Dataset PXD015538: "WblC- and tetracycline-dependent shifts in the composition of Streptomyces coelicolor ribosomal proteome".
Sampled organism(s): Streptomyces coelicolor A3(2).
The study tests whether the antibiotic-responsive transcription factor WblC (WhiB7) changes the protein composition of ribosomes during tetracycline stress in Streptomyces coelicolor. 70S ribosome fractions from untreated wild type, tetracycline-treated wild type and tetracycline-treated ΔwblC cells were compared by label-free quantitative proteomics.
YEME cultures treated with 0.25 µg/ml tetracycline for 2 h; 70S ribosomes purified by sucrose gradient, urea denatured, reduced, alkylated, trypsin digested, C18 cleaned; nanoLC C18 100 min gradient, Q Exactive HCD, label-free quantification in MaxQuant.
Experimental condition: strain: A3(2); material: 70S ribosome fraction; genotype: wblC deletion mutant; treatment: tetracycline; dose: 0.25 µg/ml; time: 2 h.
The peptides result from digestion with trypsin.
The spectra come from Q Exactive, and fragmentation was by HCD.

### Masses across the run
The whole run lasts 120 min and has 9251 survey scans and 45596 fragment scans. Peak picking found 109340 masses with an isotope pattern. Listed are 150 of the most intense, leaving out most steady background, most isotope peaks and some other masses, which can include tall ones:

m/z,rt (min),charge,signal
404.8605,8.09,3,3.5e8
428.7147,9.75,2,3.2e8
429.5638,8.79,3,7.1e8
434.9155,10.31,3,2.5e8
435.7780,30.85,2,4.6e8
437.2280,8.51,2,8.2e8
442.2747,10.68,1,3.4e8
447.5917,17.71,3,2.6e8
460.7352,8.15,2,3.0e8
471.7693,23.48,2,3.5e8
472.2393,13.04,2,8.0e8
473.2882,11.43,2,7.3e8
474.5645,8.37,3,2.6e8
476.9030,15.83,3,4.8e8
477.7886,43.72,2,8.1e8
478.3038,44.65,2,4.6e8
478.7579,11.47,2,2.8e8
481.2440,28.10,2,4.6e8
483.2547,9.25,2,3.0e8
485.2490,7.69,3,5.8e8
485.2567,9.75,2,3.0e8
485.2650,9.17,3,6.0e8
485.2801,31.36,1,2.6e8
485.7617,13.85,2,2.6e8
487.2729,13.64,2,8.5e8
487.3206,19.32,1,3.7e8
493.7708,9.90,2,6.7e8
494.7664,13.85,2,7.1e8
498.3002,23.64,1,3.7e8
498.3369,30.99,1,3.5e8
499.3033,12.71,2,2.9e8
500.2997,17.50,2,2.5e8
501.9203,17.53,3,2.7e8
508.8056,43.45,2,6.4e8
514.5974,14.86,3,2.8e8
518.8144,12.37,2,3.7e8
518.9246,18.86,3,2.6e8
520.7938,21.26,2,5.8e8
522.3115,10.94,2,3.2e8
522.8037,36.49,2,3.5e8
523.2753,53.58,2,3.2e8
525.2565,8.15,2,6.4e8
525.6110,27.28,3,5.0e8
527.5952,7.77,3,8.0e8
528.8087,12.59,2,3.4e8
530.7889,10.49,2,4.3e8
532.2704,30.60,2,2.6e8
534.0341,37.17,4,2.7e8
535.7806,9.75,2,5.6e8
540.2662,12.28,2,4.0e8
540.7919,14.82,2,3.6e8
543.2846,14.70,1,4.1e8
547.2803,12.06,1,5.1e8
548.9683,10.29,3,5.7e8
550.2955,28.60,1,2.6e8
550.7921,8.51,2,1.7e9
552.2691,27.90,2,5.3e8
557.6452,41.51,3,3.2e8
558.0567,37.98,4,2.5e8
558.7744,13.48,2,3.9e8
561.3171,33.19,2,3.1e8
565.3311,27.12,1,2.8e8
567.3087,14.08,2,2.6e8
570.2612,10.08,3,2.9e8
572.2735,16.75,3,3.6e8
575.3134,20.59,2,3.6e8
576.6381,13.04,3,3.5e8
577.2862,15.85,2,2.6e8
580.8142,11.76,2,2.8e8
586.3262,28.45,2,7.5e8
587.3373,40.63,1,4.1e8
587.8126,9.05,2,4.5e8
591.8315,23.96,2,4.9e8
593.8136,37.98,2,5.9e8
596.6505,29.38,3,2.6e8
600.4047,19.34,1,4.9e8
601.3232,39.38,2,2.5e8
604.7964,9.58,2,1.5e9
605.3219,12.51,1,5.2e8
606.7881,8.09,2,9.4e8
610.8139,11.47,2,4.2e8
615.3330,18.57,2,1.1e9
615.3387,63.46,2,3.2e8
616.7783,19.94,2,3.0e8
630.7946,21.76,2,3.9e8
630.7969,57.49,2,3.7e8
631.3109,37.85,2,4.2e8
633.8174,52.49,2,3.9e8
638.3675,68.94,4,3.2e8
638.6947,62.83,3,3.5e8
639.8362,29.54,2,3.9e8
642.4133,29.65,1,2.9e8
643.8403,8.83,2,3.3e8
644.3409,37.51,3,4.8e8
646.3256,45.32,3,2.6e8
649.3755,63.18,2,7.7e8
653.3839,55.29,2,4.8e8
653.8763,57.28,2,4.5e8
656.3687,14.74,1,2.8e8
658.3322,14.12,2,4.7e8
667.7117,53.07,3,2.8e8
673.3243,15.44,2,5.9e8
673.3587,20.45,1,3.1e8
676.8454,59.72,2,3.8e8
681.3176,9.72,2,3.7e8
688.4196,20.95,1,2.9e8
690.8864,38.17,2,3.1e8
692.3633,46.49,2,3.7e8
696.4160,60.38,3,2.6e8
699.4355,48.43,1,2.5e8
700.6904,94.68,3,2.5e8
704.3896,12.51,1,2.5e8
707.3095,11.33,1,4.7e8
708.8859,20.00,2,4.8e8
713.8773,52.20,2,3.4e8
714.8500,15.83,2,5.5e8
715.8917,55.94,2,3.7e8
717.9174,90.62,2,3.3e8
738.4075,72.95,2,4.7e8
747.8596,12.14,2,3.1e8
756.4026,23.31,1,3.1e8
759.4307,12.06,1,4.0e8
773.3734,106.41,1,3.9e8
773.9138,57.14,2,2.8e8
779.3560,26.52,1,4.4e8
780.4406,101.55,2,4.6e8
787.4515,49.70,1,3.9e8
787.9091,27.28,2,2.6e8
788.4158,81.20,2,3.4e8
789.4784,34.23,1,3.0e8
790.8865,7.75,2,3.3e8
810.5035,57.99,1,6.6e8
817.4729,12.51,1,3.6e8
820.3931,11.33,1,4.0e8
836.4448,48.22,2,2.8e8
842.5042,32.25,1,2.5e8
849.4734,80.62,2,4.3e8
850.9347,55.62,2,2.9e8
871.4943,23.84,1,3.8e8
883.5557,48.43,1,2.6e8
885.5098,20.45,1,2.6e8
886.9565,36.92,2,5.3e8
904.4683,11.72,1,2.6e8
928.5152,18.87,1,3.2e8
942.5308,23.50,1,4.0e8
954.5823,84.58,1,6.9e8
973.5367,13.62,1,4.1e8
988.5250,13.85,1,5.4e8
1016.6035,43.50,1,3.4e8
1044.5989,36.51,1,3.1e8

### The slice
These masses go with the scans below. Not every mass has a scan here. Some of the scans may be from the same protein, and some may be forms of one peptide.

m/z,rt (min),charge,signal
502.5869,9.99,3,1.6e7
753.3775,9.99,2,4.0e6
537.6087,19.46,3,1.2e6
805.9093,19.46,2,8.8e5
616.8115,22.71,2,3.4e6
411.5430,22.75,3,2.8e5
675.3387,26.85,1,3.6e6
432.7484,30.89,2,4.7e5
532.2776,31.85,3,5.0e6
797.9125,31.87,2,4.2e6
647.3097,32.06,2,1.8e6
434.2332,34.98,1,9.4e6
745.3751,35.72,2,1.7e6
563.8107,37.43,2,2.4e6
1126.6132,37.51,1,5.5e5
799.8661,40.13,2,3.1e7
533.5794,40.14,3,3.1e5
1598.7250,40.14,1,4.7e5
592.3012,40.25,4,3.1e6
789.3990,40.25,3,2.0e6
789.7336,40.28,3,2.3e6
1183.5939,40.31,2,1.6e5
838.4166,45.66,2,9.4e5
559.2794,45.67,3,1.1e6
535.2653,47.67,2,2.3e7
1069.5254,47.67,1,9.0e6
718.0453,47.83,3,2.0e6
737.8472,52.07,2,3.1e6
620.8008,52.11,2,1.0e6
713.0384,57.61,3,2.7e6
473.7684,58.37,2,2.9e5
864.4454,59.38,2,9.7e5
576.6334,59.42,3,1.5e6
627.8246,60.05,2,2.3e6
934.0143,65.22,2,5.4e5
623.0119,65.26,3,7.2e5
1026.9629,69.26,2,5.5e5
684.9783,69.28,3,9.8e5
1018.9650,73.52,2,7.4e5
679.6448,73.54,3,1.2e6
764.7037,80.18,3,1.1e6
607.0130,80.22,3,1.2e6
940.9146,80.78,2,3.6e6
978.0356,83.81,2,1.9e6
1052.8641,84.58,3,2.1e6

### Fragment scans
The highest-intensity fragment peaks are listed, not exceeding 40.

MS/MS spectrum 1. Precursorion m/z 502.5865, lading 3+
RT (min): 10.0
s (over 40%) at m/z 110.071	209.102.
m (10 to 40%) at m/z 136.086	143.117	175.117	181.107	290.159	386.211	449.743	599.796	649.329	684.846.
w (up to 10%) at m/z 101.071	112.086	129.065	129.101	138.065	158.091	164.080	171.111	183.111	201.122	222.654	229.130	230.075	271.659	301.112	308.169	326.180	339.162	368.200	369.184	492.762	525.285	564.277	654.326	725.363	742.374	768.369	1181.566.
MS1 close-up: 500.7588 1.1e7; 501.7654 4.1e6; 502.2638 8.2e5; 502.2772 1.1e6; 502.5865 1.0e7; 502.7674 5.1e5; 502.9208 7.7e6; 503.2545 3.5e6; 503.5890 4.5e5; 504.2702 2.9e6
Best match: HAVAGGDLNERPGGR [confident, 99%]
From: Endonuclease/exonuclease/phosphatase domain-containing protein (SCO2125, Q9S2L9)
Labelled peaks: 110.071 (Imm-H), 209.102 (b2), 181.107 (a2), 386.211 (y4), 649.329 (y13++), 449.743 (y8++), 599.796 (y12++), 684.846 (y14++), 290.159 (b3-H2O), 143.117 (int(AV-CO)), 175.117 (y1), 171.111 (int(AV)), 768.369 (y7-NH3), 112.086 (Imm-R-NH3), 301.112 (int(AGGD)), 564.277 (y11++), 369.184 (y4-NH3), 271.659 (y5++), 158.091 (y1-NH3), 308.169 (b3), 525.285 (y5-NH3), 654.326 (y6-NH3), 101.071 (int(AG-CO)), 129.065 (int(AG)), 230.075 (int(GGD)), 368.200 (y4-H2O), 1181.566 (y12-NH3)

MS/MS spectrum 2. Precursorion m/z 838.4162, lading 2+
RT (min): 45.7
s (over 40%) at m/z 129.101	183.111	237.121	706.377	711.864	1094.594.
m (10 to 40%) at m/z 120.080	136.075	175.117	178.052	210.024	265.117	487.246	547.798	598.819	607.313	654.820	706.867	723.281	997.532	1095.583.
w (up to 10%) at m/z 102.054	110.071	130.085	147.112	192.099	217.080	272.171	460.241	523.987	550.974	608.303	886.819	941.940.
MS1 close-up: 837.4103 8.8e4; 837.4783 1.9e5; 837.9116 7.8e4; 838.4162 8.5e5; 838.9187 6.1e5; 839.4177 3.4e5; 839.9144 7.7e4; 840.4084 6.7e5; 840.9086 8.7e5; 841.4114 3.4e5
Best match: TYTDTPYKVFTSPR [confident, 99%]
From: FAD-dependent oxidoreductase (SCO5857, O50531)
Labelled peaks: 237.121 (a2), 1094.594 (y9), 706.377 (y6), 136.075 (Imm-Y), 607.313 (y5), 175.117 (y1), 265.117 (b2), 120.080 (Imm-F), 547.798 (y9++), 997.532 (y8), 217.080 (int(TD)), 272.171 (y2), 460.241 (y4)

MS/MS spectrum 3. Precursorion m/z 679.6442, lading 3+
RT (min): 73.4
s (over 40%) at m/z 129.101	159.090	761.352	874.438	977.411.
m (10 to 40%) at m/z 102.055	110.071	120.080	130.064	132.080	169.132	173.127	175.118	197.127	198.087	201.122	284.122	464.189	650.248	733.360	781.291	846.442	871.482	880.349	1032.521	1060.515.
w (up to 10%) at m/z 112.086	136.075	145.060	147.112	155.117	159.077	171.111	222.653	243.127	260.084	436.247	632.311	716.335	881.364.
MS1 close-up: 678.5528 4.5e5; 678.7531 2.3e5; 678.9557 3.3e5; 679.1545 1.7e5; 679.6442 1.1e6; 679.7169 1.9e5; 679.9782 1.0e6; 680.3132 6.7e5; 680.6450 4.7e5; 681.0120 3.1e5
Best match: RMTGSVELWPVMADC(cam)ER [confident, 99%]
From: Tetratricopeptide repeat protein (SCO1790, Q9S210)
Labelled peaks: 159.090 (Imm-W), 761.352 (b7), 977.411 (y8), 874.438 (b8), 169.132 (int(PV-CO)), 781.291 (y6), 175.118 (y1), 464.189 (y3), 197.127 (int(PV)), 1032.521 (a9), 733.360 (a7), 846.442 (a8), 1060.515 (b9), 102.055 (Imm-E), 650.248 (y5), 880.349 (y7), 632.311 (b6), 145.060 (int(GS)), 112.086 (Imm-R-NH3)

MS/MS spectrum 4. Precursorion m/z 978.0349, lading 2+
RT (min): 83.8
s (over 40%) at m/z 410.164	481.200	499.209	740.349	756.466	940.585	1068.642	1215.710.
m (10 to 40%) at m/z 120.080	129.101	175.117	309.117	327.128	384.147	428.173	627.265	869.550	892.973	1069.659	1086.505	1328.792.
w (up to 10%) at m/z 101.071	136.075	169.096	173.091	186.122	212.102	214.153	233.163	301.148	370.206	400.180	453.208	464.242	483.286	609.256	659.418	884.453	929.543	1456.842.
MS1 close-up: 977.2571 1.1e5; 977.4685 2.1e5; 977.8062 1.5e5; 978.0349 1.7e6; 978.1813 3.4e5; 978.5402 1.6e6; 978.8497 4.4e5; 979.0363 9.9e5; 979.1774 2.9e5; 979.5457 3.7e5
Best match: unknown

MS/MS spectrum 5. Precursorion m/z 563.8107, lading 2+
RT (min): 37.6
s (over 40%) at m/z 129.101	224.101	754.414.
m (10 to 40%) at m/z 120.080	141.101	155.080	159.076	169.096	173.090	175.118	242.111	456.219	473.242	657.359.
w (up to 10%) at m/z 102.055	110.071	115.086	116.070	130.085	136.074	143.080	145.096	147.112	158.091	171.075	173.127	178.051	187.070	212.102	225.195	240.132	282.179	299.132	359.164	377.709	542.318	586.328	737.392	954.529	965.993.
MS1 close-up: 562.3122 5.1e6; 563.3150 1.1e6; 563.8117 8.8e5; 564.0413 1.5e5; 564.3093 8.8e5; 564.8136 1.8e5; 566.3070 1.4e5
Best match: ATSLPALPNSR [confident, 99%]
From: Endonuclease/exonuclease/phosphatase domain-containing protein (SCO2125, Q9S2L9)
Labelled peaks: 754.414 (y7), 242.111 (b3-H2O), 473.242 (y4), 169.096 (int(PA)), 155.080 (b2-H2O), 175.118 (y1), 141.101 (int(PA-CO)), 456.219 (y4-NH3), 173.090 (b2), 657.359 (y6), 212.102 (int(PN)), 737.392 (y7-NH3), 586.328 (y5), 282.179 (int(LPA)), 299.132 (int(PNS)), 377.709 (y7++), 158.091 (y1-NH3), 145.096 (a2), 954.529 (y9), 359.164 (y3-NH3)

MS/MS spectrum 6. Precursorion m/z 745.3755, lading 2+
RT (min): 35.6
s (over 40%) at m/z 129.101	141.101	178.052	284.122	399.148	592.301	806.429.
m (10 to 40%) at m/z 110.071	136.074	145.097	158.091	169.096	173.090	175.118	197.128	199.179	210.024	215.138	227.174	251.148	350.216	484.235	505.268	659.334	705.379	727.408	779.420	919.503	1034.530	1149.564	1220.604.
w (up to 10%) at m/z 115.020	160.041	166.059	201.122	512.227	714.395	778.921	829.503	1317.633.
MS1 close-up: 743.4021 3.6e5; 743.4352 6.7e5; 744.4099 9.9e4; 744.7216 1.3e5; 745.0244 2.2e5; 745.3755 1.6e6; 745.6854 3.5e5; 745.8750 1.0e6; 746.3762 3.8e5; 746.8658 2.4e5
Best match: TAPADDITLSTASAR [confident, 99%]
From: FAD-dependent oxidoreductase (SCO5857, O50531)
Labelled peaks: 806.429 (y8), 399.148 (int(PADD)), 284.122 (int(PAD)), 592.301 (y6), 1149.564 (y11), 175.118 (y1), 705.379 (y7), 919.503 (y9), 1220.604 (y12), 1034.530 (y10), 145.097 (a2), 659.334 (y13++), 505.268 (y5), 173.090 (b2), 158.091 (y1-NH3), 1317.633 (y13), 512.227 (int(PADDI))

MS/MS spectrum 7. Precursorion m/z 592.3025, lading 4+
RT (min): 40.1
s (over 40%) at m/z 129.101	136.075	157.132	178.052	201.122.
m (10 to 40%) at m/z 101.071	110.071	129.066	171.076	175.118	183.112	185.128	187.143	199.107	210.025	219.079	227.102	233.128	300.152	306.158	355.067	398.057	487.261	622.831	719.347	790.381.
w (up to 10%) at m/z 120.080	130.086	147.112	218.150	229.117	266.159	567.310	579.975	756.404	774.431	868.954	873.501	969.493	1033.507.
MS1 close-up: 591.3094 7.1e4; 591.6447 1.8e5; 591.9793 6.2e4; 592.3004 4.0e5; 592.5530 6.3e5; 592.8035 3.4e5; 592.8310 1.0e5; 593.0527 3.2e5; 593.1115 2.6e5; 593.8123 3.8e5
Best match: ALDMAGAPEVHKLDKAGQVEMR [probable, 90%]
From: Tetratricopeptide repeat protein (SCO1790, Q9S210)
Labelled peaks: 157.132 (a2), 110.071 (Imm-H), 300.152 (b3), 101.071 (Imm-Q), 175.118 (y1), 790.381 (y7), 185.128 (b2), 306.158 (y2), 719.347 (y6), 868.954 (y15++), 1033.507 (y9)

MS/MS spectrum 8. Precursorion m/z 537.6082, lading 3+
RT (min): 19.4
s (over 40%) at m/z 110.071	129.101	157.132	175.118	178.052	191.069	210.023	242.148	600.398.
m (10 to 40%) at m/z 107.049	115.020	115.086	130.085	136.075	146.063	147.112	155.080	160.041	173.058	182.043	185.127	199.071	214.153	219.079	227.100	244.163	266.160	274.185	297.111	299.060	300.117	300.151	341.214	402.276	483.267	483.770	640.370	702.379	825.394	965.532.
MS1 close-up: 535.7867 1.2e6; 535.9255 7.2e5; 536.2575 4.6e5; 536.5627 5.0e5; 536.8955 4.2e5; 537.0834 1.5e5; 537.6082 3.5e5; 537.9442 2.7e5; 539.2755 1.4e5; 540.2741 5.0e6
Best match: ALDM(ox)AGAPEVHKLDK [probable, 90%]
From: Tetratricopeptide repeat protein (SCO1790, Q9S210)
Labelled peaks: 129.101 (y1-H2O), 157.132 (a2), 110.071 (Imm-H), 147.112 (y1), 965.532 (y8), 640.370 (y5), 300.151 (b3), 130.085 (y1-NH3), 185.127 (b2), 483.770 (y8++ iso1), 483.267 (y8++)

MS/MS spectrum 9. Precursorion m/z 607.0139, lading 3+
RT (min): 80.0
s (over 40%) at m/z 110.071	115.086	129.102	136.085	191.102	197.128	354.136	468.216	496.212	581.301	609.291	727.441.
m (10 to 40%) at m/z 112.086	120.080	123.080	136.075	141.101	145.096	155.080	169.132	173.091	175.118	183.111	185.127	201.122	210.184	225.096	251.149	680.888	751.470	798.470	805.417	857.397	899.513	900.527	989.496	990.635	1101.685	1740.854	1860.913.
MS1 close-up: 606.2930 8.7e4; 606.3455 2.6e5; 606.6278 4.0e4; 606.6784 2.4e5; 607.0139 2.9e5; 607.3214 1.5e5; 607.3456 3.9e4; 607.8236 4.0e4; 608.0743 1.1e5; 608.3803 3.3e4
Best match: AATDHLPVLTALRVPATA via the M+2 peak [probable, 90%]
From: Endonuclease/exonuclease/phosphatase domain-containing protein (SCO2125, Q9S2L9)
Labelled peaks: 609.291 (b6), 496.212 (b5), 110.071 (Imm-H), 727.441 (y7), 191.102 (y2), 468.216 (a5), 581.301 (a6), 115.086 (a2), 354.136 (int(TDH)), 805.417 (b8), 173.091 (y2-H2O), 798.470 (y8), 112.086 (Imm-R-NH3)

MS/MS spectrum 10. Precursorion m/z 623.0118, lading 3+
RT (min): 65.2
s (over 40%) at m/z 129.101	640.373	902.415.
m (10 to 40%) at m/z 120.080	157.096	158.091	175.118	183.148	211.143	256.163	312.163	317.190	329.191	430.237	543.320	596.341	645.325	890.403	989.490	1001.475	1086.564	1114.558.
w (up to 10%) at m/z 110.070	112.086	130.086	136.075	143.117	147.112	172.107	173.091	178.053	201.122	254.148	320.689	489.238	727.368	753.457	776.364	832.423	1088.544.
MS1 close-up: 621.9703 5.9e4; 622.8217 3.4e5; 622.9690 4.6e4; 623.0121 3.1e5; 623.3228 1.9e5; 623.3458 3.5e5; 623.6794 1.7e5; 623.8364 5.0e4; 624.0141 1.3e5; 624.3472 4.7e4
Best match: ATVERTEDVLLPLTPGR [confident, 99%]
From: Endonuclease/exonuclease/phosphatase domain-containing protein (SCO2125, Q9S2L9)
Labelled peaks: 640.373 (y6), 902.415 (b8), 1001.475 (b9), 175.118 (y1), 183.148 (int(LP-CO)), 1114.558 (b10), 430.237 (y4), 329.191 (y3), 312.163 (y3-NH3), 211.143 (int(LP)), 543.320 (y5), 1086.564 (a10), 158.091 (y1-NH3), 596.341 (y11-H2O++), 320.689 (y6++), 173.091 (b2), 112.086 (Imm-R-NH3), 254.148 (b3-H2O), 753.457 (y7), 201.122 (int(TV))

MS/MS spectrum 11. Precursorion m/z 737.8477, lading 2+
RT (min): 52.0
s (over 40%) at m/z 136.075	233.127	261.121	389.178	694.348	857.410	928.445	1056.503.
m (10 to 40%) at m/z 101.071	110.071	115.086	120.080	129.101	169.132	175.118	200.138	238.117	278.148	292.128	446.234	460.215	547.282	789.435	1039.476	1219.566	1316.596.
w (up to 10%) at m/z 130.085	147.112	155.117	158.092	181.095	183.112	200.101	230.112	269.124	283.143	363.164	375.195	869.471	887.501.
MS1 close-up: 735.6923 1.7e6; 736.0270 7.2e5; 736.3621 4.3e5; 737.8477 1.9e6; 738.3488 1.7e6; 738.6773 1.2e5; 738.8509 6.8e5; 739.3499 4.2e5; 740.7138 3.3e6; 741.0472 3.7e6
Best match: GTPYQAYFTAAER [confident, 99%]
From: FAD-dependent oxidoreductase (SCO5857, O50531)
Labelled peaks: 233.127 (int(PY-CO)), 928.445 (y8), 857.410 (y7), 1056.503 (y9), 694.348 (y6), 389.178 (int(PYQ)), 136.075 (Imm-Y), 261.121 (int(PY)), 175.118 (y1), 120.080 (Imm-F), 1219.566 (y10), 547.282 (y5), 1039.476 (y9-NH3), 238.117 (b3-H2O), 101.071 (Imm-Q), 460.215 (int(PYQA)), 446.234 (y4), 292.128 (int(YQ)), 158.092 (y1-NH3), 363.164 (int(YQA)), 200.101 (int(QA)), 375.195 (y3)

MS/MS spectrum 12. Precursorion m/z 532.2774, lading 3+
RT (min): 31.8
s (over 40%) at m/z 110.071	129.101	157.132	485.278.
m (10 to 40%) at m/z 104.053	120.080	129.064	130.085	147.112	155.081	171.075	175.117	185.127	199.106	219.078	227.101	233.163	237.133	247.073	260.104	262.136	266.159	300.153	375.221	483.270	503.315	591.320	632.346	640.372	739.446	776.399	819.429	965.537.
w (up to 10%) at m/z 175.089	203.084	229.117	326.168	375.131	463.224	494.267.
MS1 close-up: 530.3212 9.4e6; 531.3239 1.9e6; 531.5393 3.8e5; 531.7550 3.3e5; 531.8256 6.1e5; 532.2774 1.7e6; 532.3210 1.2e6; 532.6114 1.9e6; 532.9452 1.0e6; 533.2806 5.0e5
Compared with scan 8, this peptide measures about 15.99 Da lighter. Recurring here: that scan's b2, b3, y1, y5, y8 and y8++.
Best match: ALDMAGAPEVHKLDK [confident, 99%]
From: Tetratricopeptide repeat protein (SCO1790, Q9S210)
Labelled peaks: 157.132 (a2), 110.071 (Imm-H), 129.101 (y1-H2O), 219.078 (int(DM-CO)), 185.127 (b2), 227.101 (int(PE)), 300.153 (b3), 266.159 (int(HK)), 247.073 (int(DM)), 483.270 (y8++), 965.537 (y8), 104.053 (Imm-M), 199.106 (int(PE-CO)), 640.372 (y5), 147.112 (y1), 130.085 (y1-NH3), 375.221 (y3), 503.315 (y4), 591.320 (int(PEVHK)), 260.104 (int(MAG)), 129.064 (int(AG)), 262.136 (y2), 739.446 (y6), 237.133 (int(VH)), 463.224 (int(PEVH)), 229.117 (int(LD)), 494.267 (int(EVHK)), 326.168 (int(PEV)), 175.089 (int(MA-CO)), 375.131 (int(DMAG)), 203.084 (int(MA))

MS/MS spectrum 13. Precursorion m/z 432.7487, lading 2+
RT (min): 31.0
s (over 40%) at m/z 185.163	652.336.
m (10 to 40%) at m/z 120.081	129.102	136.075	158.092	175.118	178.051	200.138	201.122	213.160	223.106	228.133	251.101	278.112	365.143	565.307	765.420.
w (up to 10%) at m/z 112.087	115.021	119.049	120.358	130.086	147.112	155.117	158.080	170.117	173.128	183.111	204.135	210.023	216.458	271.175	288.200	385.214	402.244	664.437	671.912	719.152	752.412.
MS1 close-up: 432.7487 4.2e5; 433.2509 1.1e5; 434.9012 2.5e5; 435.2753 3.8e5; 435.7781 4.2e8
Best match: VLSYNIR [confident, 99%]
From: Endonuclease/exonuclease/phosphatase domain-containing protein (SCO2125, Q9S2L9)
Labelled peaks: 652.336 (y5), 185.163 (a2), 175.118 (y1), 223.106 (int(SY-CO)), 136.075 (Imm-Y), 200.138 (int(NI-CO)), 765.420 (y6), 251.101 (int(SY)), 565.307 (y4), 158.092 (y1-NH3), 365.143 (int(SYN)), 228.133 (int(NI)), 213.160 (b2), 201.122 (int(LS)), 278.112 (int(YN)), 173.128 (int(LS-CO)), 385.214 (y3-NH3), 402.244 (y3), 112.087 (Imm-R-NH3), 288.200 (y2), 271.175 (y2-NH3), 183.111 (int(LS-H2O))

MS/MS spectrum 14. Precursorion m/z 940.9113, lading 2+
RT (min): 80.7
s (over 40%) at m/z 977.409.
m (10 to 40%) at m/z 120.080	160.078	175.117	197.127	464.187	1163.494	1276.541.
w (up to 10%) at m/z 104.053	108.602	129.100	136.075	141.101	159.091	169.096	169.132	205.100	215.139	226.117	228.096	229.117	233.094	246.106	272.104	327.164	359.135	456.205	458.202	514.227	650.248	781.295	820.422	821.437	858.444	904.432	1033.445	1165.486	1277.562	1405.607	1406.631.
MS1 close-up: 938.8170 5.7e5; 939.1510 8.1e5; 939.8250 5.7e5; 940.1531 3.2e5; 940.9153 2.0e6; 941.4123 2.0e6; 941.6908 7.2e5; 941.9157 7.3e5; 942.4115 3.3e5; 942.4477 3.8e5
Compared with scan 3, the neutral mass is about 156.10 Da lighter. Shared peaks include that scan's y1, y3, y5, y6 and y8. Shifted by that mass: that scan's b9 to 904.432 (b8 here).
Best match: MTGSVELWPVMADC(cam)ER [confident, 99%]
From: Tetratricopeptide repeat protein (SCO1790, Q9S210)
Labelled peaks: 977.409 (y8), 1163.494 (y9), 464.187 (y3), 175.117 (y1), 197.127 (int(PV)), 233.094 (b2), 359.135 (b4-H2O), 159.091 (Imm-W), 1405.607 (y11), 104.053 (Imm-M), 228.096 (int(TGS-H2O)), 229.117 (int(VE)), 458.202 (b5-H2O), 169.132 (int(PV-CO)), 205.100 (a2), 650.248 (y5), 246.106 (int(TGS)), 781.295 (y6), 272.104 (b3-H2O), 514.227 (int(PVMAD)), 904.432 (b8)

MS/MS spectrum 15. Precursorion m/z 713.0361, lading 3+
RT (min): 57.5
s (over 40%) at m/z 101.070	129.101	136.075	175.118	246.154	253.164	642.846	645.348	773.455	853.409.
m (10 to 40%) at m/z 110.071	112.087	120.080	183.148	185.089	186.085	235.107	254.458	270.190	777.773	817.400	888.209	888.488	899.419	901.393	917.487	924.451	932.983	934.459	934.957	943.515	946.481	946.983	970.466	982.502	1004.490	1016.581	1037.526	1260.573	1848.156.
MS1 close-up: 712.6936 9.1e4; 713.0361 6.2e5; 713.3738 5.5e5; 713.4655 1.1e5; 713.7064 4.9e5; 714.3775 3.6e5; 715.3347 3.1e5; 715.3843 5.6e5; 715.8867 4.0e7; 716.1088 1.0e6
Best match: LRYAYADALLAAGREQEAR [probable, 90%]
From: Tetratricopeptide repeat protein (SCO1790, Q9S210)
Labelled peaks: 853.409 (b7), 253.164 (b2-NH3), 246.154 (y2), 175.118 (y1), 101.070 (Imm-Q), 136.075 (Imm-Y), 642.846 (y12++), 946.983 (b17++ iso1), 934.957 (y17++ iso1), 1037.526 (b9), 946.481 (b17++), 270.190 (b2), 924.451 (b8), 934.459 (y17++), 112.087 (Imm-R-NH3), 899.419 (y8-NH3), 970.466 (y9-NH3), 817.400 (y15++), 235.107 (int(YA))

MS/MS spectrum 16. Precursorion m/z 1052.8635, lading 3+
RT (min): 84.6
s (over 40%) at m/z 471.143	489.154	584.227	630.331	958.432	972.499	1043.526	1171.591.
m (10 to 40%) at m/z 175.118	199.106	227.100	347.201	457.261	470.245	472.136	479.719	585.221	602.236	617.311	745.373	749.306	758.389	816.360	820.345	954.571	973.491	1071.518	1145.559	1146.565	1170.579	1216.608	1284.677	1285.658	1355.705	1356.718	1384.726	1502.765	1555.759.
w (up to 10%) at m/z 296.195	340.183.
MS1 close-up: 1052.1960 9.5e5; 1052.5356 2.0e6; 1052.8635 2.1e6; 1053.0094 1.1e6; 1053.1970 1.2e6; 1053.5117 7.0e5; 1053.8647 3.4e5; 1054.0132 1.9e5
Best match: RDMGQLDAAIVTLQSPELASNSVQPWTAR via the M+2 peak [probable, 85%]; else RDMGQLDAAIVTLQ(deam)SPELASNSVQPWTAR via the M+1 peak [unlikely, 5%]
From: Tetratricopeptide repeat protein (SCO1790, Q9S210)
Labelled peaks (first sequence): 630.331 (y5), 1043.526 (a10), 1171.591 (b11 iso1), 958.432 (b9), 1071.518 (b10), 1356.718 (a13), 816.360 (b7), 1170.579 (b11), 175.118 (y1), 1146.565 (y10 iso1), 1145.559 (y10), 479.719 (b9++), 758.389 (y6), 1555.759 (y14), 1384.726 (b13), 347.201 (y3), 1216.608 (y11), 340.183 (int(PEL))

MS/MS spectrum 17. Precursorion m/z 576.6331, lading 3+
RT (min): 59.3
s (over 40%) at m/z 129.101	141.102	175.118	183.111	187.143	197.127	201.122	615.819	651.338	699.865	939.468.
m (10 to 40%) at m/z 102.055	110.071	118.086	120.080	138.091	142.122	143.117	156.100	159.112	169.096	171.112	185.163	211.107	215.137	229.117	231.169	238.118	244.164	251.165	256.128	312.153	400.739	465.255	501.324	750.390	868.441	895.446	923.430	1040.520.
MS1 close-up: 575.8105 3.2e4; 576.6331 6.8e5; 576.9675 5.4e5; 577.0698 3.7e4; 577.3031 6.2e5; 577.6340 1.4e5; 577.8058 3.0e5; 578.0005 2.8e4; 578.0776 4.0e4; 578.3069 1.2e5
Best match: EVTPASVDELADAVRR [confident, 99%]
From: FAD-dependent oxidoreductase (SCO5857, O50531)
Labelled peaks: 201.122 (a2), 699.865 (y13++), 175.118 (y1), 651.338 (y12++), 141.102 (int(PA-CO)), 615.819 (y11++), 169.096 (int(PA)), 465.255 (y8++), 750.390 (y14++), 501.324 (y4), 102.055 (a1), 143.117 (int(AV-CO)), 312.153 (b3-H2O), 251.165 (y4++), 171.112 (int(AV)), 238.118 (int(PAS-H2O)), 256.128 (int(PAS)), 211.107 (b2-H2O), 229.117 (b2), 400.739 (y7++)

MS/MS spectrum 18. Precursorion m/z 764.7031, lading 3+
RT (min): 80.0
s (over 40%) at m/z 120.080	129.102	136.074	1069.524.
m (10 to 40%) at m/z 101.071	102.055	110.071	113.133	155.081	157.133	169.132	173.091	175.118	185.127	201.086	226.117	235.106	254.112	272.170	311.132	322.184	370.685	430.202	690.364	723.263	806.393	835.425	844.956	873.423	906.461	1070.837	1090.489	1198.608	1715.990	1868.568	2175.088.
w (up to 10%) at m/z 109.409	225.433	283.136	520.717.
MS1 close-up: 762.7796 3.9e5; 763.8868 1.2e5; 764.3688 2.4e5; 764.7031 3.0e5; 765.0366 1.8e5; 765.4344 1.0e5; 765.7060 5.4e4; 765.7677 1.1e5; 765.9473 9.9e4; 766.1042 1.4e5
Best match: EAAGFAAYAN(deam)QKYAEALAEFR [possible, 45%]; else EAAGFAAYANQKYAEALAEFR via the M+1 peak [unlikely, 30%]; else EAAGFAAYANQ(deam)KYAEALAEFR [unlikely, 10%]
From: Tetratricopeptide repeat protein (SCO1790, Q9S210)
Labelled peaks (first sequence): 120.080 (Imm-F), 136.074 (Imm-Y), 1069.524 (y9), 173.091 (a2), 311.132 (b4-H2O), 322.184 (y2), 175.118 (y1), 906.461 (y8), 185.127 (int(AL)), 201.086 (b2), 226.117 (y3++), 157.133 (int(AL-CO)), 873.423 (y15++), 835.425 (y7), 254.112 (b3-H2O), 235.106 (int(AY)), 102.055 (a1), 101.071 (Imm-Q)

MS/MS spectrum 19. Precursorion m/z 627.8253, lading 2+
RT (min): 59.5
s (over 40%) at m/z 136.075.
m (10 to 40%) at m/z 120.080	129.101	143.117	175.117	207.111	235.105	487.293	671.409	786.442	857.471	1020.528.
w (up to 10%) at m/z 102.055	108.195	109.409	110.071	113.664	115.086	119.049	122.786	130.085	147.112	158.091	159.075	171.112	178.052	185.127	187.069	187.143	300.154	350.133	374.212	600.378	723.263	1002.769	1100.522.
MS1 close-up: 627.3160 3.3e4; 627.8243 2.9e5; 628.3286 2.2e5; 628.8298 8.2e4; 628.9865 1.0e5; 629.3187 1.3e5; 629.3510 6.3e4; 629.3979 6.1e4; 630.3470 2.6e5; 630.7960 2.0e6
Best match: YAYADALLAAGR [confident, 99%]
From: Tetratricopeptide repeat protein (SCO1790, Q9S210)
Labelled peaks: 136.075 (Imm-Y), 207.111 (a2), 235.105 (b2), 671.409 (y7), 786.442 (y8), 1020.528 (y10), 857.471 (y9), 175.117 (y1), 487.293 (y5), 374.212 (y4), 159.075 (int(AD-CO)), 158.091 (y1-NH3), 300.154 (int(DAL)), 185.127 (int(AL)), 600.378 (y6), 350.133 (int(YAD)), 187.069 (int(AD))

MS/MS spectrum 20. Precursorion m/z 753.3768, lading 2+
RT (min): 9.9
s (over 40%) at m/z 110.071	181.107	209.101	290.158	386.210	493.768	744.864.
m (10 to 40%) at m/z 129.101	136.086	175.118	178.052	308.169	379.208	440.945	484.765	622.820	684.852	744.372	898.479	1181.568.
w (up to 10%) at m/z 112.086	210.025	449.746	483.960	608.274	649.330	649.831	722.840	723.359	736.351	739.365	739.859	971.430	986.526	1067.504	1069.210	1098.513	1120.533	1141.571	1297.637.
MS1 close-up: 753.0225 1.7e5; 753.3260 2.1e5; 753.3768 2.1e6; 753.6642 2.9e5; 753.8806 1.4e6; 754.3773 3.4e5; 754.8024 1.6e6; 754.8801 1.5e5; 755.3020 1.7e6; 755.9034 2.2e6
Same neutral mass as scan 1, in a different charge state and at about the same time. Shared peaks include scan 1's b2, b3, y1, y4, y8++, y13++ and y14++.
Best match: HAVAGGDLNERPGGR [confident, 99%]
From: Endonuclease/exonuclease/phosphatase domain-containing protein (SCO2125, Q9S2L9)
Labelled peaks: 209.101 (b2), 110.071 (Imm-H), 290.158 (b3-H2O), 744.864 (precursor-NH3++), 181.107 (a2), 386.210 (y4), 308.169 (b3), 744.372 (precursor-H2O++), 175.118 (y1), 898.479 (y8), 1181.568 (y12-NH3), 684.852 (y14++), 379.208 (b4), 608.274 (b7), 449.746 (y8++), 1120.533 (b11), 649.831 (y13++ iso1), 1297.637 (y13), 112.086 (Imm-R-NH3), 649.330 (y13++)

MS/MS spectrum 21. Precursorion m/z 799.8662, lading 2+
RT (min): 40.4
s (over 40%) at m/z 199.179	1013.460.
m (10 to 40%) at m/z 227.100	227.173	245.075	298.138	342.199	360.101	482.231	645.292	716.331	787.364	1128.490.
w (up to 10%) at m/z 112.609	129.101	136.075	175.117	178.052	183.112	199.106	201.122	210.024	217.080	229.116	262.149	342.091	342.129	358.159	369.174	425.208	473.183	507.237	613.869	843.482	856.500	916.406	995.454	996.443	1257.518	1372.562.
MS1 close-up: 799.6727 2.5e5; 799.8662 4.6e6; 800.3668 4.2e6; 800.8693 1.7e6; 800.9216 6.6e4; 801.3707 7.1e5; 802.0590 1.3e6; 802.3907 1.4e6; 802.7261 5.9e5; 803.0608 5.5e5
Best match: LLDEDPEAAYGYSR [confident, 99%]
From: Tetratricopeptide repeat protein (SCO1790, Q9S210)
Labelled peaks: 1013.460 (y9), 199.179 (a2), 787.364 (y7), 716.331 (y6), 227.173 (b2), 245.075 (int(DE)), 645.292 (y5), 482.231 (y4), 360.101 (int(DED)), 342.199 (b3), 1128.490 (y10), 298.138 (int(PEA)), 227.100 (int(PE)), 136.075 (Imm-Y), 229.116 (int(LD)), 1372.562 (y12), 199.106 (int(PE-CO)), 175.117 (y1), 217.080 (int(DE-CO)), 916.406 (y8), 473.183 (int(LDED)), 201.122 (int(LD-CO)), 369.174 (int(PEAA)), 1257.518 (y11), 996.443 (y9-NH3), 342.091 (int(DED-H2O)), 507.237 (y9++), 262.149 (y2), 995.454 (y9-H2O), 358.159 (int(LDE)), 342.129 (int(EDP)), 425.208 (y3)

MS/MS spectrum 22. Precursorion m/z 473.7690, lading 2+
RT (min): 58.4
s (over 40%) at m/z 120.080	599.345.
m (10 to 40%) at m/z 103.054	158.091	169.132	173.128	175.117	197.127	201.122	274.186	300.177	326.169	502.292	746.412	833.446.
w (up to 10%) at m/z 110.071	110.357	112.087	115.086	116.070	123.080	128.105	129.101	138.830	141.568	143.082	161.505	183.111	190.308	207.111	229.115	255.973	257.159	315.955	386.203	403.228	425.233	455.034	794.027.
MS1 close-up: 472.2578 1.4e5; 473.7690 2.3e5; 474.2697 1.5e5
Best match: ISFPVEVR [confident, 99%]
From: FAD-dependent oxidoreductase (SCO5857, O50531)
Labelled peaks: 120.080 (Imm-F), 599.345 (y5), 274.186 (y2), 175.117 (y1), 169.132 (int(PV-CO)), 833.446 (y7), 326.169 (int(PVE)), 300.177 (y5++), 158.091 (y1-NH3), 197.127 (int(PV)), 502.292 (y4), 746.412 (y6), 201.122 (b2), 173.128 (a2), 183.111 (b2-H2O), 229.115 (int(VE)), 403.228 (y3), 257.159 (y2-NH3), 425.233 (int(PVEV)), 386.203 (y3-NH3), 112.087 (Imm-R-NH3)

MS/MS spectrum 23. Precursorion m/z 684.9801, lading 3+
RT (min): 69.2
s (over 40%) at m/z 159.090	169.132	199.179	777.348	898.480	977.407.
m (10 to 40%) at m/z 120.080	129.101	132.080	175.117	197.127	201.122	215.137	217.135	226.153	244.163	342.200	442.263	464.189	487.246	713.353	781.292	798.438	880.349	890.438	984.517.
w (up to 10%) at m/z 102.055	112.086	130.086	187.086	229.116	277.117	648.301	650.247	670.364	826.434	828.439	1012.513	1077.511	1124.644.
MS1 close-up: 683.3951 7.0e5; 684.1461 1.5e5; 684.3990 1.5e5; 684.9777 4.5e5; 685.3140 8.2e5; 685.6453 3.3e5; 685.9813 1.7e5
Compared with scan 3, the neutral mass is about 16.01 Da heavier. Shared peaks include that scan's y1, y3, y5, y6, y7 and y8. Moved by the same mass: scan 3's b7 to 777.348, b8 to 890.438.
Best match: RM(ox)TGSVELWPVMADC(cam)ER [confident, 99%]
From: Tetratricopeptide repeat protein (SCO1790, Q9S210)
Labelled peaks: 159.090 (Imm-W), 977.407 (y8), 777.348 (b7), 781.292 (y6), 713.353 (b7-CH4SO), 890.438 (b8), 464.189 (y3), 175.117 (y1), 342.200 (int(VEL)), 880.349 (y7), 650.247 (y5), 826.434 (b8-CH4SO), 648.301 (b6), 1012.513 (b9-CH4SO), 102.055 (Imm-E), 112.086 (Imm-R-NH3)

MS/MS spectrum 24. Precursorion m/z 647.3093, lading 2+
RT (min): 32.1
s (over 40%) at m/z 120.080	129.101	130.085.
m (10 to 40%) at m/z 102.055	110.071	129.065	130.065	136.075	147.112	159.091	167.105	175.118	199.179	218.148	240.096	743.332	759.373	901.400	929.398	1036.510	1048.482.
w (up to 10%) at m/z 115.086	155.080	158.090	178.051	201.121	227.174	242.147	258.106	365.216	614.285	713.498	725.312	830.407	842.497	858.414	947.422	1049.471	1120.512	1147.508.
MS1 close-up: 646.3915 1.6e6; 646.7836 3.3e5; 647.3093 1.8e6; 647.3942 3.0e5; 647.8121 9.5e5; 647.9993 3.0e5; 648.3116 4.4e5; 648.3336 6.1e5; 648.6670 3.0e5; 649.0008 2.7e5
Best match: EQEAREWFAK [confident, 99%]
From: Tetratricopeptide repeat protein (SCO1790, Q9S210)
Labelled peaks: 129.101 (y1-H2O), 120.080 (Imm-F), 130.085 (y1-NH3), 147.112 (y1), 218.148 (y2), 102.055 (a1), 240.096 (b2-H2O), 159.091 (Imm-W), 929.398 (b7), 1036.510 (y8), 743.332 (b6), 258.106 (b2), 1147.508 (b9), 725.312 (b6-H2O), 614.285 (b5), 365.216 (y3), 201.121 (y2-NH3)

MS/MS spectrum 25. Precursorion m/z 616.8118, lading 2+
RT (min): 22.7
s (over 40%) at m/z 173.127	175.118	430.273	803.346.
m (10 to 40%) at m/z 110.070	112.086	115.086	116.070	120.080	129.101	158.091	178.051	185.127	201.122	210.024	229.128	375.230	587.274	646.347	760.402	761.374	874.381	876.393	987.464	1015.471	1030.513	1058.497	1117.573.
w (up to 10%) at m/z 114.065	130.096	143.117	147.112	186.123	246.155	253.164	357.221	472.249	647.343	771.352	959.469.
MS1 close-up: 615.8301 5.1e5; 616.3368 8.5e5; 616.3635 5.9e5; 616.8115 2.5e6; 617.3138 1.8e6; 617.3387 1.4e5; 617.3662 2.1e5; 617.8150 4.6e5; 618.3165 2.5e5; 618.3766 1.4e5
Best match: SLRDDTDALAR [confident, 99%]
From: Endonuclease/exonuclease/phosphatase domain-containing protein (SCO2125, Q9S2L9)
Labelled peaks: 173.127 (a2), 430.273 (y4), 175.118 (y1), 803.346 (b7), 874.381 (b8), 587.274 (b5), 876.393 (y8), 646.347 (y6), 158.091 (y1-NH3), 229.128 (y2-NH3), 761.374 (y7), 987.464 (b9), 201.122 (b2), 1015.471 (y9-NH3), 112.086 (Imm-R-NH3), 1030.513 (a10), 185.127 (int(AL)), 1058.497 (b10), 472.249 (b4), 246.155 (y2), 357.221 (b3), 959.469 (a9)

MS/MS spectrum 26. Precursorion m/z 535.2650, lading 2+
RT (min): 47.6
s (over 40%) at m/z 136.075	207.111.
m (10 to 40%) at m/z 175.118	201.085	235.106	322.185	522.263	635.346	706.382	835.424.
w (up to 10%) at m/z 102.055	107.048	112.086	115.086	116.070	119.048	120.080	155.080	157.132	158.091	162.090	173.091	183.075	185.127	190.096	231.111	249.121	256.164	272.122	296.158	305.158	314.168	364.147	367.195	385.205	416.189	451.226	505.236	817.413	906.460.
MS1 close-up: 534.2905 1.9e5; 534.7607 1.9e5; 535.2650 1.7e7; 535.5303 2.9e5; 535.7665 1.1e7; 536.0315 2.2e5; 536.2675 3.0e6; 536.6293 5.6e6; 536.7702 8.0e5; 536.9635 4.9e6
Best match: YAEALAEFR [confident, 99%]
From: Tetratricopeptide repeat protein (SCO1790, Q9S210)
Labelled peaks: 136.075 (Imm-Y), 207.111 (a2), 322.185 (y2), 835.424 (y7), 706.382 (y6), 235.106 (b2), 201.085 (int(AE)), 522.263 (y4), 635.346 (y5), 175.118 (y1), 906.460 (y8), 120.080 (Imm-F), 305.158 (y2-NH3), 158.091 (y1-NH3), 173.091 (int(AE-CO)), 272.122 (int(AEA)), 185.127 (int(AL)), 102.055 (Imm-E), 157.132 (int(AL-CO)), 364.147 (b3), 451.226 (y3), 817.413 (y7-H2O), 314.168 (int(EAL)), 296.158 (int(EAL-H2O)), 385.205 (int(AEAL)), 505.236 (y4-NH3), 183.075 (int(AE-H2O)), 112.086 (Imm-R-NH3), 256.164 (int(ALA))

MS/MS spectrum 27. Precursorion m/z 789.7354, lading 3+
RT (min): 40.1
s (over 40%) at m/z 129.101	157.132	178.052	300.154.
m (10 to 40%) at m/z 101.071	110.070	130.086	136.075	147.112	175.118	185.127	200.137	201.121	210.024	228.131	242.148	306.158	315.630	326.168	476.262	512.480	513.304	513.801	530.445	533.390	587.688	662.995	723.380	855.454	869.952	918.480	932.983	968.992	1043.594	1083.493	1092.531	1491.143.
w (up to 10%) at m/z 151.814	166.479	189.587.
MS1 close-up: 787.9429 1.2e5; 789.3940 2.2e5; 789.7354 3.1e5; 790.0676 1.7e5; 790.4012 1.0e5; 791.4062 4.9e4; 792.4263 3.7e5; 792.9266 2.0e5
Best match: ALDMAGAPEVHKLDKAGQVEMR via the M+1 peak [probable, 90%]
From: Tetratricopeptide repeat protein (SCO1790, Q9S210)
Labelled peaks: 157.132 (a2), 300.154 (b3), 175.118 (y1), 110.070 (Imm-H), 185.127 (b2), 932.983 (y17++), 918.480 (y8), 326.168 (int(PEV)), 306.158 (y2), 101.071 (Imm-Q)

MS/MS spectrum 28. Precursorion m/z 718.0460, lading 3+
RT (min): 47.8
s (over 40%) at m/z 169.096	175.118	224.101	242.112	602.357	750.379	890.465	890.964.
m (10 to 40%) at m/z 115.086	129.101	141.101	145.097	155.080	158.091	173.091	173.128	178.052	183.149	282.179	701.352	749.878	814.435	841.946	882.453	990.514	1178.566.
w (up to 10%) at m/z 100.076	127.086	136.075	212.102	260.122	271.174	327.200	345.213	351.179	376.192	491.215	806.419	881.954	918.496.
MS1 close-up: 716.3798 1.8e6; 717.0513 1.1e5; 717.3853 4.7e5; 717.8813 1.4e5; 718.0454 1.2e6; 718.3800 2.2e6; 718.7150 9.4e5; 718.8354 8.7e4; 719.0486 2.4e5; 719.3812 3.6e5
Relative to scan 5, this peptide measures about 1025.51 Da heavier. Recurring here: scan 5's b2 and y1. Moved by the same mass, divided by the ion's charge: that scan's y7++ to 890.465 (y17++ here).
Best match: ATSLPALPNSRTEPDGSAVIR [confident, 99%]
From: Endonuclease/exonuclease/phosphatase domain-containing protein (SCO2125, Q9S2L9)
Labelled peaks: 890.964 (y17++ iso1), 890.465 (y17++), 242.112 (b3-H2O), 602.357 (y6), 169.096 (int(PA)), 175.118 (y1), 750.379 (y14++ iso1), 701.352 (y13++), 749.878 (y14++), 155.080 (b2-H2O), 141.101 (int(PA-CO)), 814.435 (y8), 282.179 (int(LPA)), 173.091 (b2), 145.097 (a2), 841.946 (y16++), 990.514 (y19++), 158.091 (y1-NH3), 806.419 (y15++), 271.174 (y2-NH3), 260.122 (b3), 881.954 (y17-NH3++), 212.102 (int(PN))

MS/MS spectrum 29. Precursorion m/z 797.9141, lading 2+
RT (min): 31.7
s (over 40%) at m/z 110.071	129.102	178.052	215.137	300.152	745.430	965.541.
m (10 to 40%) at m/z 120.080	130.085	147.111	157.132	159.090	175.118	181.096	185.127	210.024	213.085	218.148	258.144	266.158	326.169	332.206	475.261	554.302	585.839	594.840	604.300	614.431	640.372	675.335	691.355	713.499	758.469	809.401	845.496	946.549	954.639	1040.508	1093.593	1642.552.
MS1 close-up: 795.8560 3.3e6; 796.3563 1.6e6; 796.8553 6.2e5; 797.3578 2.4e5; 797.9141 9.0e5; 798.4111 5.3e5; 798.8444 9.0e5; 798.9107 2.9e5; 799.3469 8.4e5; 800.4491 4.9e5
Same neutral mass as scan 12, at another charge and at about the same time. Shared peaks include that scan's b2, b3, y1, y5 and y8.
Best match: ALDMAGAPEVHKLDK [probable, 90%]
From: Tetratricopeptide repeat protein (SCO1790, Q9S210)
Labelled peaks: 129.102 (y1-H2O), 300.152 (b3), 965.541 (y8), 110.071 (Imm-H), 157.132 (a2), 326.169 (int(PEV)), 1093.593 (y10), 147.111 (y1), 640.372 (y5), 185.127 (b2), 130.085 (y1-NH3)

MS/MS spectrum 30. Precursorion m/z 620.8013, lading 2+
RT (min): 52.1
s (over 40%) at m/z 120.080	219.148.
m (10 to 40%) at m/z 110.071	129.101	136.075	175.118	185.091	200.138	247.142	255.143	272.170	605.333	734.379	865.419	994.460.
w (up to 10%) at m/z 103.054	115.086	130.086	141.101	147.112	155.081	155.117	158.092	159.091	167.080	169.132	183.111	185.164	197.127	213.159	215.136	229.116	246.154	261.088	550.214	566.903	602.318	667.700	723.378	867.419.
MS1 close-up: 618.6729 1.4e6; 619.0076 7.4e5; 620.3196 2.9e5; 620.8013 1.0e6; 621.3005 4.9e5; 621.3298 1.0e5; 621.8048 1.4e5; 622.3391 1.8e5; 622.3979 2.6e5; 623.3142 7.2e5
Best match: FVEMEYAVPR [confident, 99%]
From: FAD-dependent oxidoreductase (SCO5857, O50531)
Labelled peaks: 120.080 (Imm-F), 219.148 (a2), 994.460 (y8), 272.170 (y2), 175.118 (y1), 605.333 (y5), 136.075 (Imm-Y), 865.419 (y7), 255.143 (y2-NH3), 247.142 (b2), 734.379 (y6), 169.132 (int(VP-CO)), 197.127 (int(VP)), 158.092 (y1-NH3), 229.116 (int(VE)), 261.088 (int(EM))

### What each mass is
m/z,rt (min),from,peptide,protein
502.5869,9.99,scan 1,HAVAGGDLNERPGGR,Endonuclease/exonuclease/phosphatase domain-containing protein (Q9S2L9)
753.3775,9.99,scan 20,HAVAGGDLNERPGGR,Endonuclease/exonuclease/phosphatase domain-containing protein (Q9S2L9)
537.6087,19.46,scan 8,ALDM(ox)AGAPEVHKLDK,Tetratricopeptide repeat protein (Q9S210)
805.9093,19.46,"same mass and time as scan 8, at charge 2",ALDM(ox)AGAPEVHKLDK,Tetratricopeptide repeat protein (Q9S210)
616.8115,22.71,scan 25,SLRDDTDALAR,Endonuclease/exonuclease/phosphatase domain-containing protein (Q9S2L9)
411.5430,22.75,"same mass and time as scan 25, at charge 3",SLRDDTDALAR,Endonuclease/exonuclease/phosphatase domain-containing protein (Q9S2L9)
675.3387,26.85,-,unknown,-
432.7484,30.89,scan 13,VLSYNIR,Endonuclease/exonuclease/phosphatase domain-containing protein (Q9S2L9)
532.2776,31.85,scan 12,ALDMAGAPEVHKLDK,Tetratricopeptide repeat protein (Q9S210)
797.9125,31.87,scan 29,ALDMAGAPEVHKLDK,Tetratricopeptide repeat protein (Q9S210)
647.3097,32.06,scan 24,EQEAREWFAK,Tetratricopeptide repeat protein (Q9S210)
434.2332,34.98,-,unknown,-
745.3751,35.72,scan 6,TAPADDITLSTASAR,FAD-dependent oxidoreductase (O50531)
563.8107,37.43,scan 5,ATSLPALPNSR,Endonuclease/exonuclease/phosphatase domain-containing protein (Q9S2L9)
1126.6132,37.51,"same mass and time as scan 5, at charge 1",ATSLPALPNSR,Endonuclease/exonuclease/phosphatase domain-containing protein (Q9S2L9)
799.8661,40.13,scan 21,LLDEDPEAAYGYSR,Tetratricopeptide repeat protein (Q9S210)
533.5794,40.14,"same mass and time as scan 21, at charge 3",LLDEDPEAAYGYSR,Tetratricopeptide repeat protein (Q9S210)
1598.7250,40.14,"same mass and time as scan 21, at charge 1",LLDEDPEAAYGYSR,Tetratricopeptide repeat protein (Q9S210)
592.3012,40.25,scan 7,ALDMAGAPEVHKLDKAGQVEMR,Tetratricopeptide repeat protein (Q9S210)
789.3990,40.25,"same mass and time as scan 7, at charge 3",ALDMAGAPEVHKLDKAGQVEMR,Tetratricopeptide repeat protein (Q9S210)
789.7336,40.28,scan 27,ALDMAGAPEVHKLDKAGQVEMR via the M+1 peak,Tetratricopeptide repeat protein (Q9S210)
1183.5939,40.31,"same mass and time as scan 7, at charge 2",ALDMAGAPEVHKLDKAGQVEMR,Tetratricopeptide repeat protein (Q9S210)
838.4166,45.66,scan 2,TYTDTPYKVFTSPR,FAD-dependent oxidoreductase (O50531)
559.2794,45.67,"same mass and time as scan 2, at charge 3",TYTDTPYKVFTSPR,FAD-dependent oxidoreductase (O50531)
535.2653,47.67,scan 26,YAEALAEFR,Tetratricopeptide repeat protein (Q9S210)
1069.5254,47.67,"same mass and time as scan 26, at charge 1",YAEALAEFR,Tetratricopeptide repeat protein (Q9S210)
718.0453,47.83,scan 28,ATSLPALPNSRTEPDGSAVIR,Endonuclease/exonuclease/phosphatase domain-containing protein (Q9S2L9)
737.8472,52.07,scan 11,GTPYQAYFTAAER,FAD-dependent oxidoreductase (O50531)
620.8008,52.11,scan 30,FVEMEYAVPR,FAD-dependent oxidoreductase (O50531)
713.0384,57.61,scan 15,LRYAYADALLAAGREQEAR,Tetratricopeptide repeat protein (Q9S210)
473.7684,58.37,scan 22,ISFPVEVR,FAD-dependent oxidoreductase (O50531)
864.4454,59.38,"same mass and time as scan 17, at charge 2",EVTPASVDELADAVRR,FAD-dependent oxidoreductase (O50531)
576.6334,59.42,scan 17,EVTPASVDELADAVRR,FAD-dependent oxidoreductase (O50531)
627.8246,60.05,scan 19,YAYADALLAAGR,Tetratricopeptide repeat protein (Q9S210)
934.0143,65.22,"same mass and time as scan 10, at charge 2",ATVERTEDVLLPLTPGR,Endonuclease/exonuclease/phosphatase domain-containing protein (Q9S2L9)
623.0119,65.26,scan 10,ATVERTEDVLLPLTPGR,Endonuclease/exonuclease/phosphatase domain-containing protein (Q9S2L9)
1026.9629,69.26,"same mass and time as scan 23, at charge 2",RM(ox)TGSVELWPVMADC(cam)ER,Tetratricopeptide repeat protein (Q9S210)
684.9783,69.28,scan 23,RM(ox)TGSVELWPVMADC(cam)ER,Tetratricopeptide repeat protein (Q9S210)
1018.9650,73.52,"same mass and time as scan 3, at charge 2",RMTGSVELWPVMADC(cam)ER,Tetratricopeptide repeat protein (Q9S210)
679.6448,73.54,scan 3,RMTGSVELWPVMADC(cam)ER,Tetratricopeptide repeat protein (Q9S210)
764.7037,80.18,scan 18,EAAGFAAYAN(deam)QKYAEALAEFR (uncertain),Tetratricopeptide repeat protein (Q9S210)
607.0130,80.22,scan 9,AATDHLPVLTALRVPATA via the M+2 peak,Endonuclease/exonuclease/phosphatase domain-containing protein (Q9S2L9)
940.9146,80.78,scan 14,MTGSVELWPVMADC(cam)ER,Tetratricopeptide repeat protein (Q9S210)
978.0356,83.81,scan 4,unknown,-
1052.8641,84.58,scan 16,RDMGQLDAAIVTLQSPELASNSVQPWTAR via the M+2 peak,Tetratricopeptide repeat protein (Q9S210)

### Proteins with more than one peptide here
- Scans 1, 5, 9, 10, 13, 20, 25 and 28: 7 peptides of Endonuclease/exonuclease/phosphatase domain-containing protein (SCO2125, Q9S2L9). These scans cover residues 2-40, 94-110, 159-173 and 236-253 of its 253 residues.
- Scans 2, 6, 11, 17, 22 and 30: 6 peptides of FAD-dependent oxidoreductase (SCO5857, O50531). These scans cover residues 32-47, 296-309, 313-322, 343-365 and 377-389 of its 445 residues.
- Scans 3, 7, 8, 12, 14, 15, 16, 18, 19, 21, 23, 24, 26, 27 and 29: 11 peptides of Tetratricopeptide repeat protein (SCO1790, Q9S210). These scans cover residues 6-19, 33-53, 57-73, 81-102 and 110-162 of its 210 residues.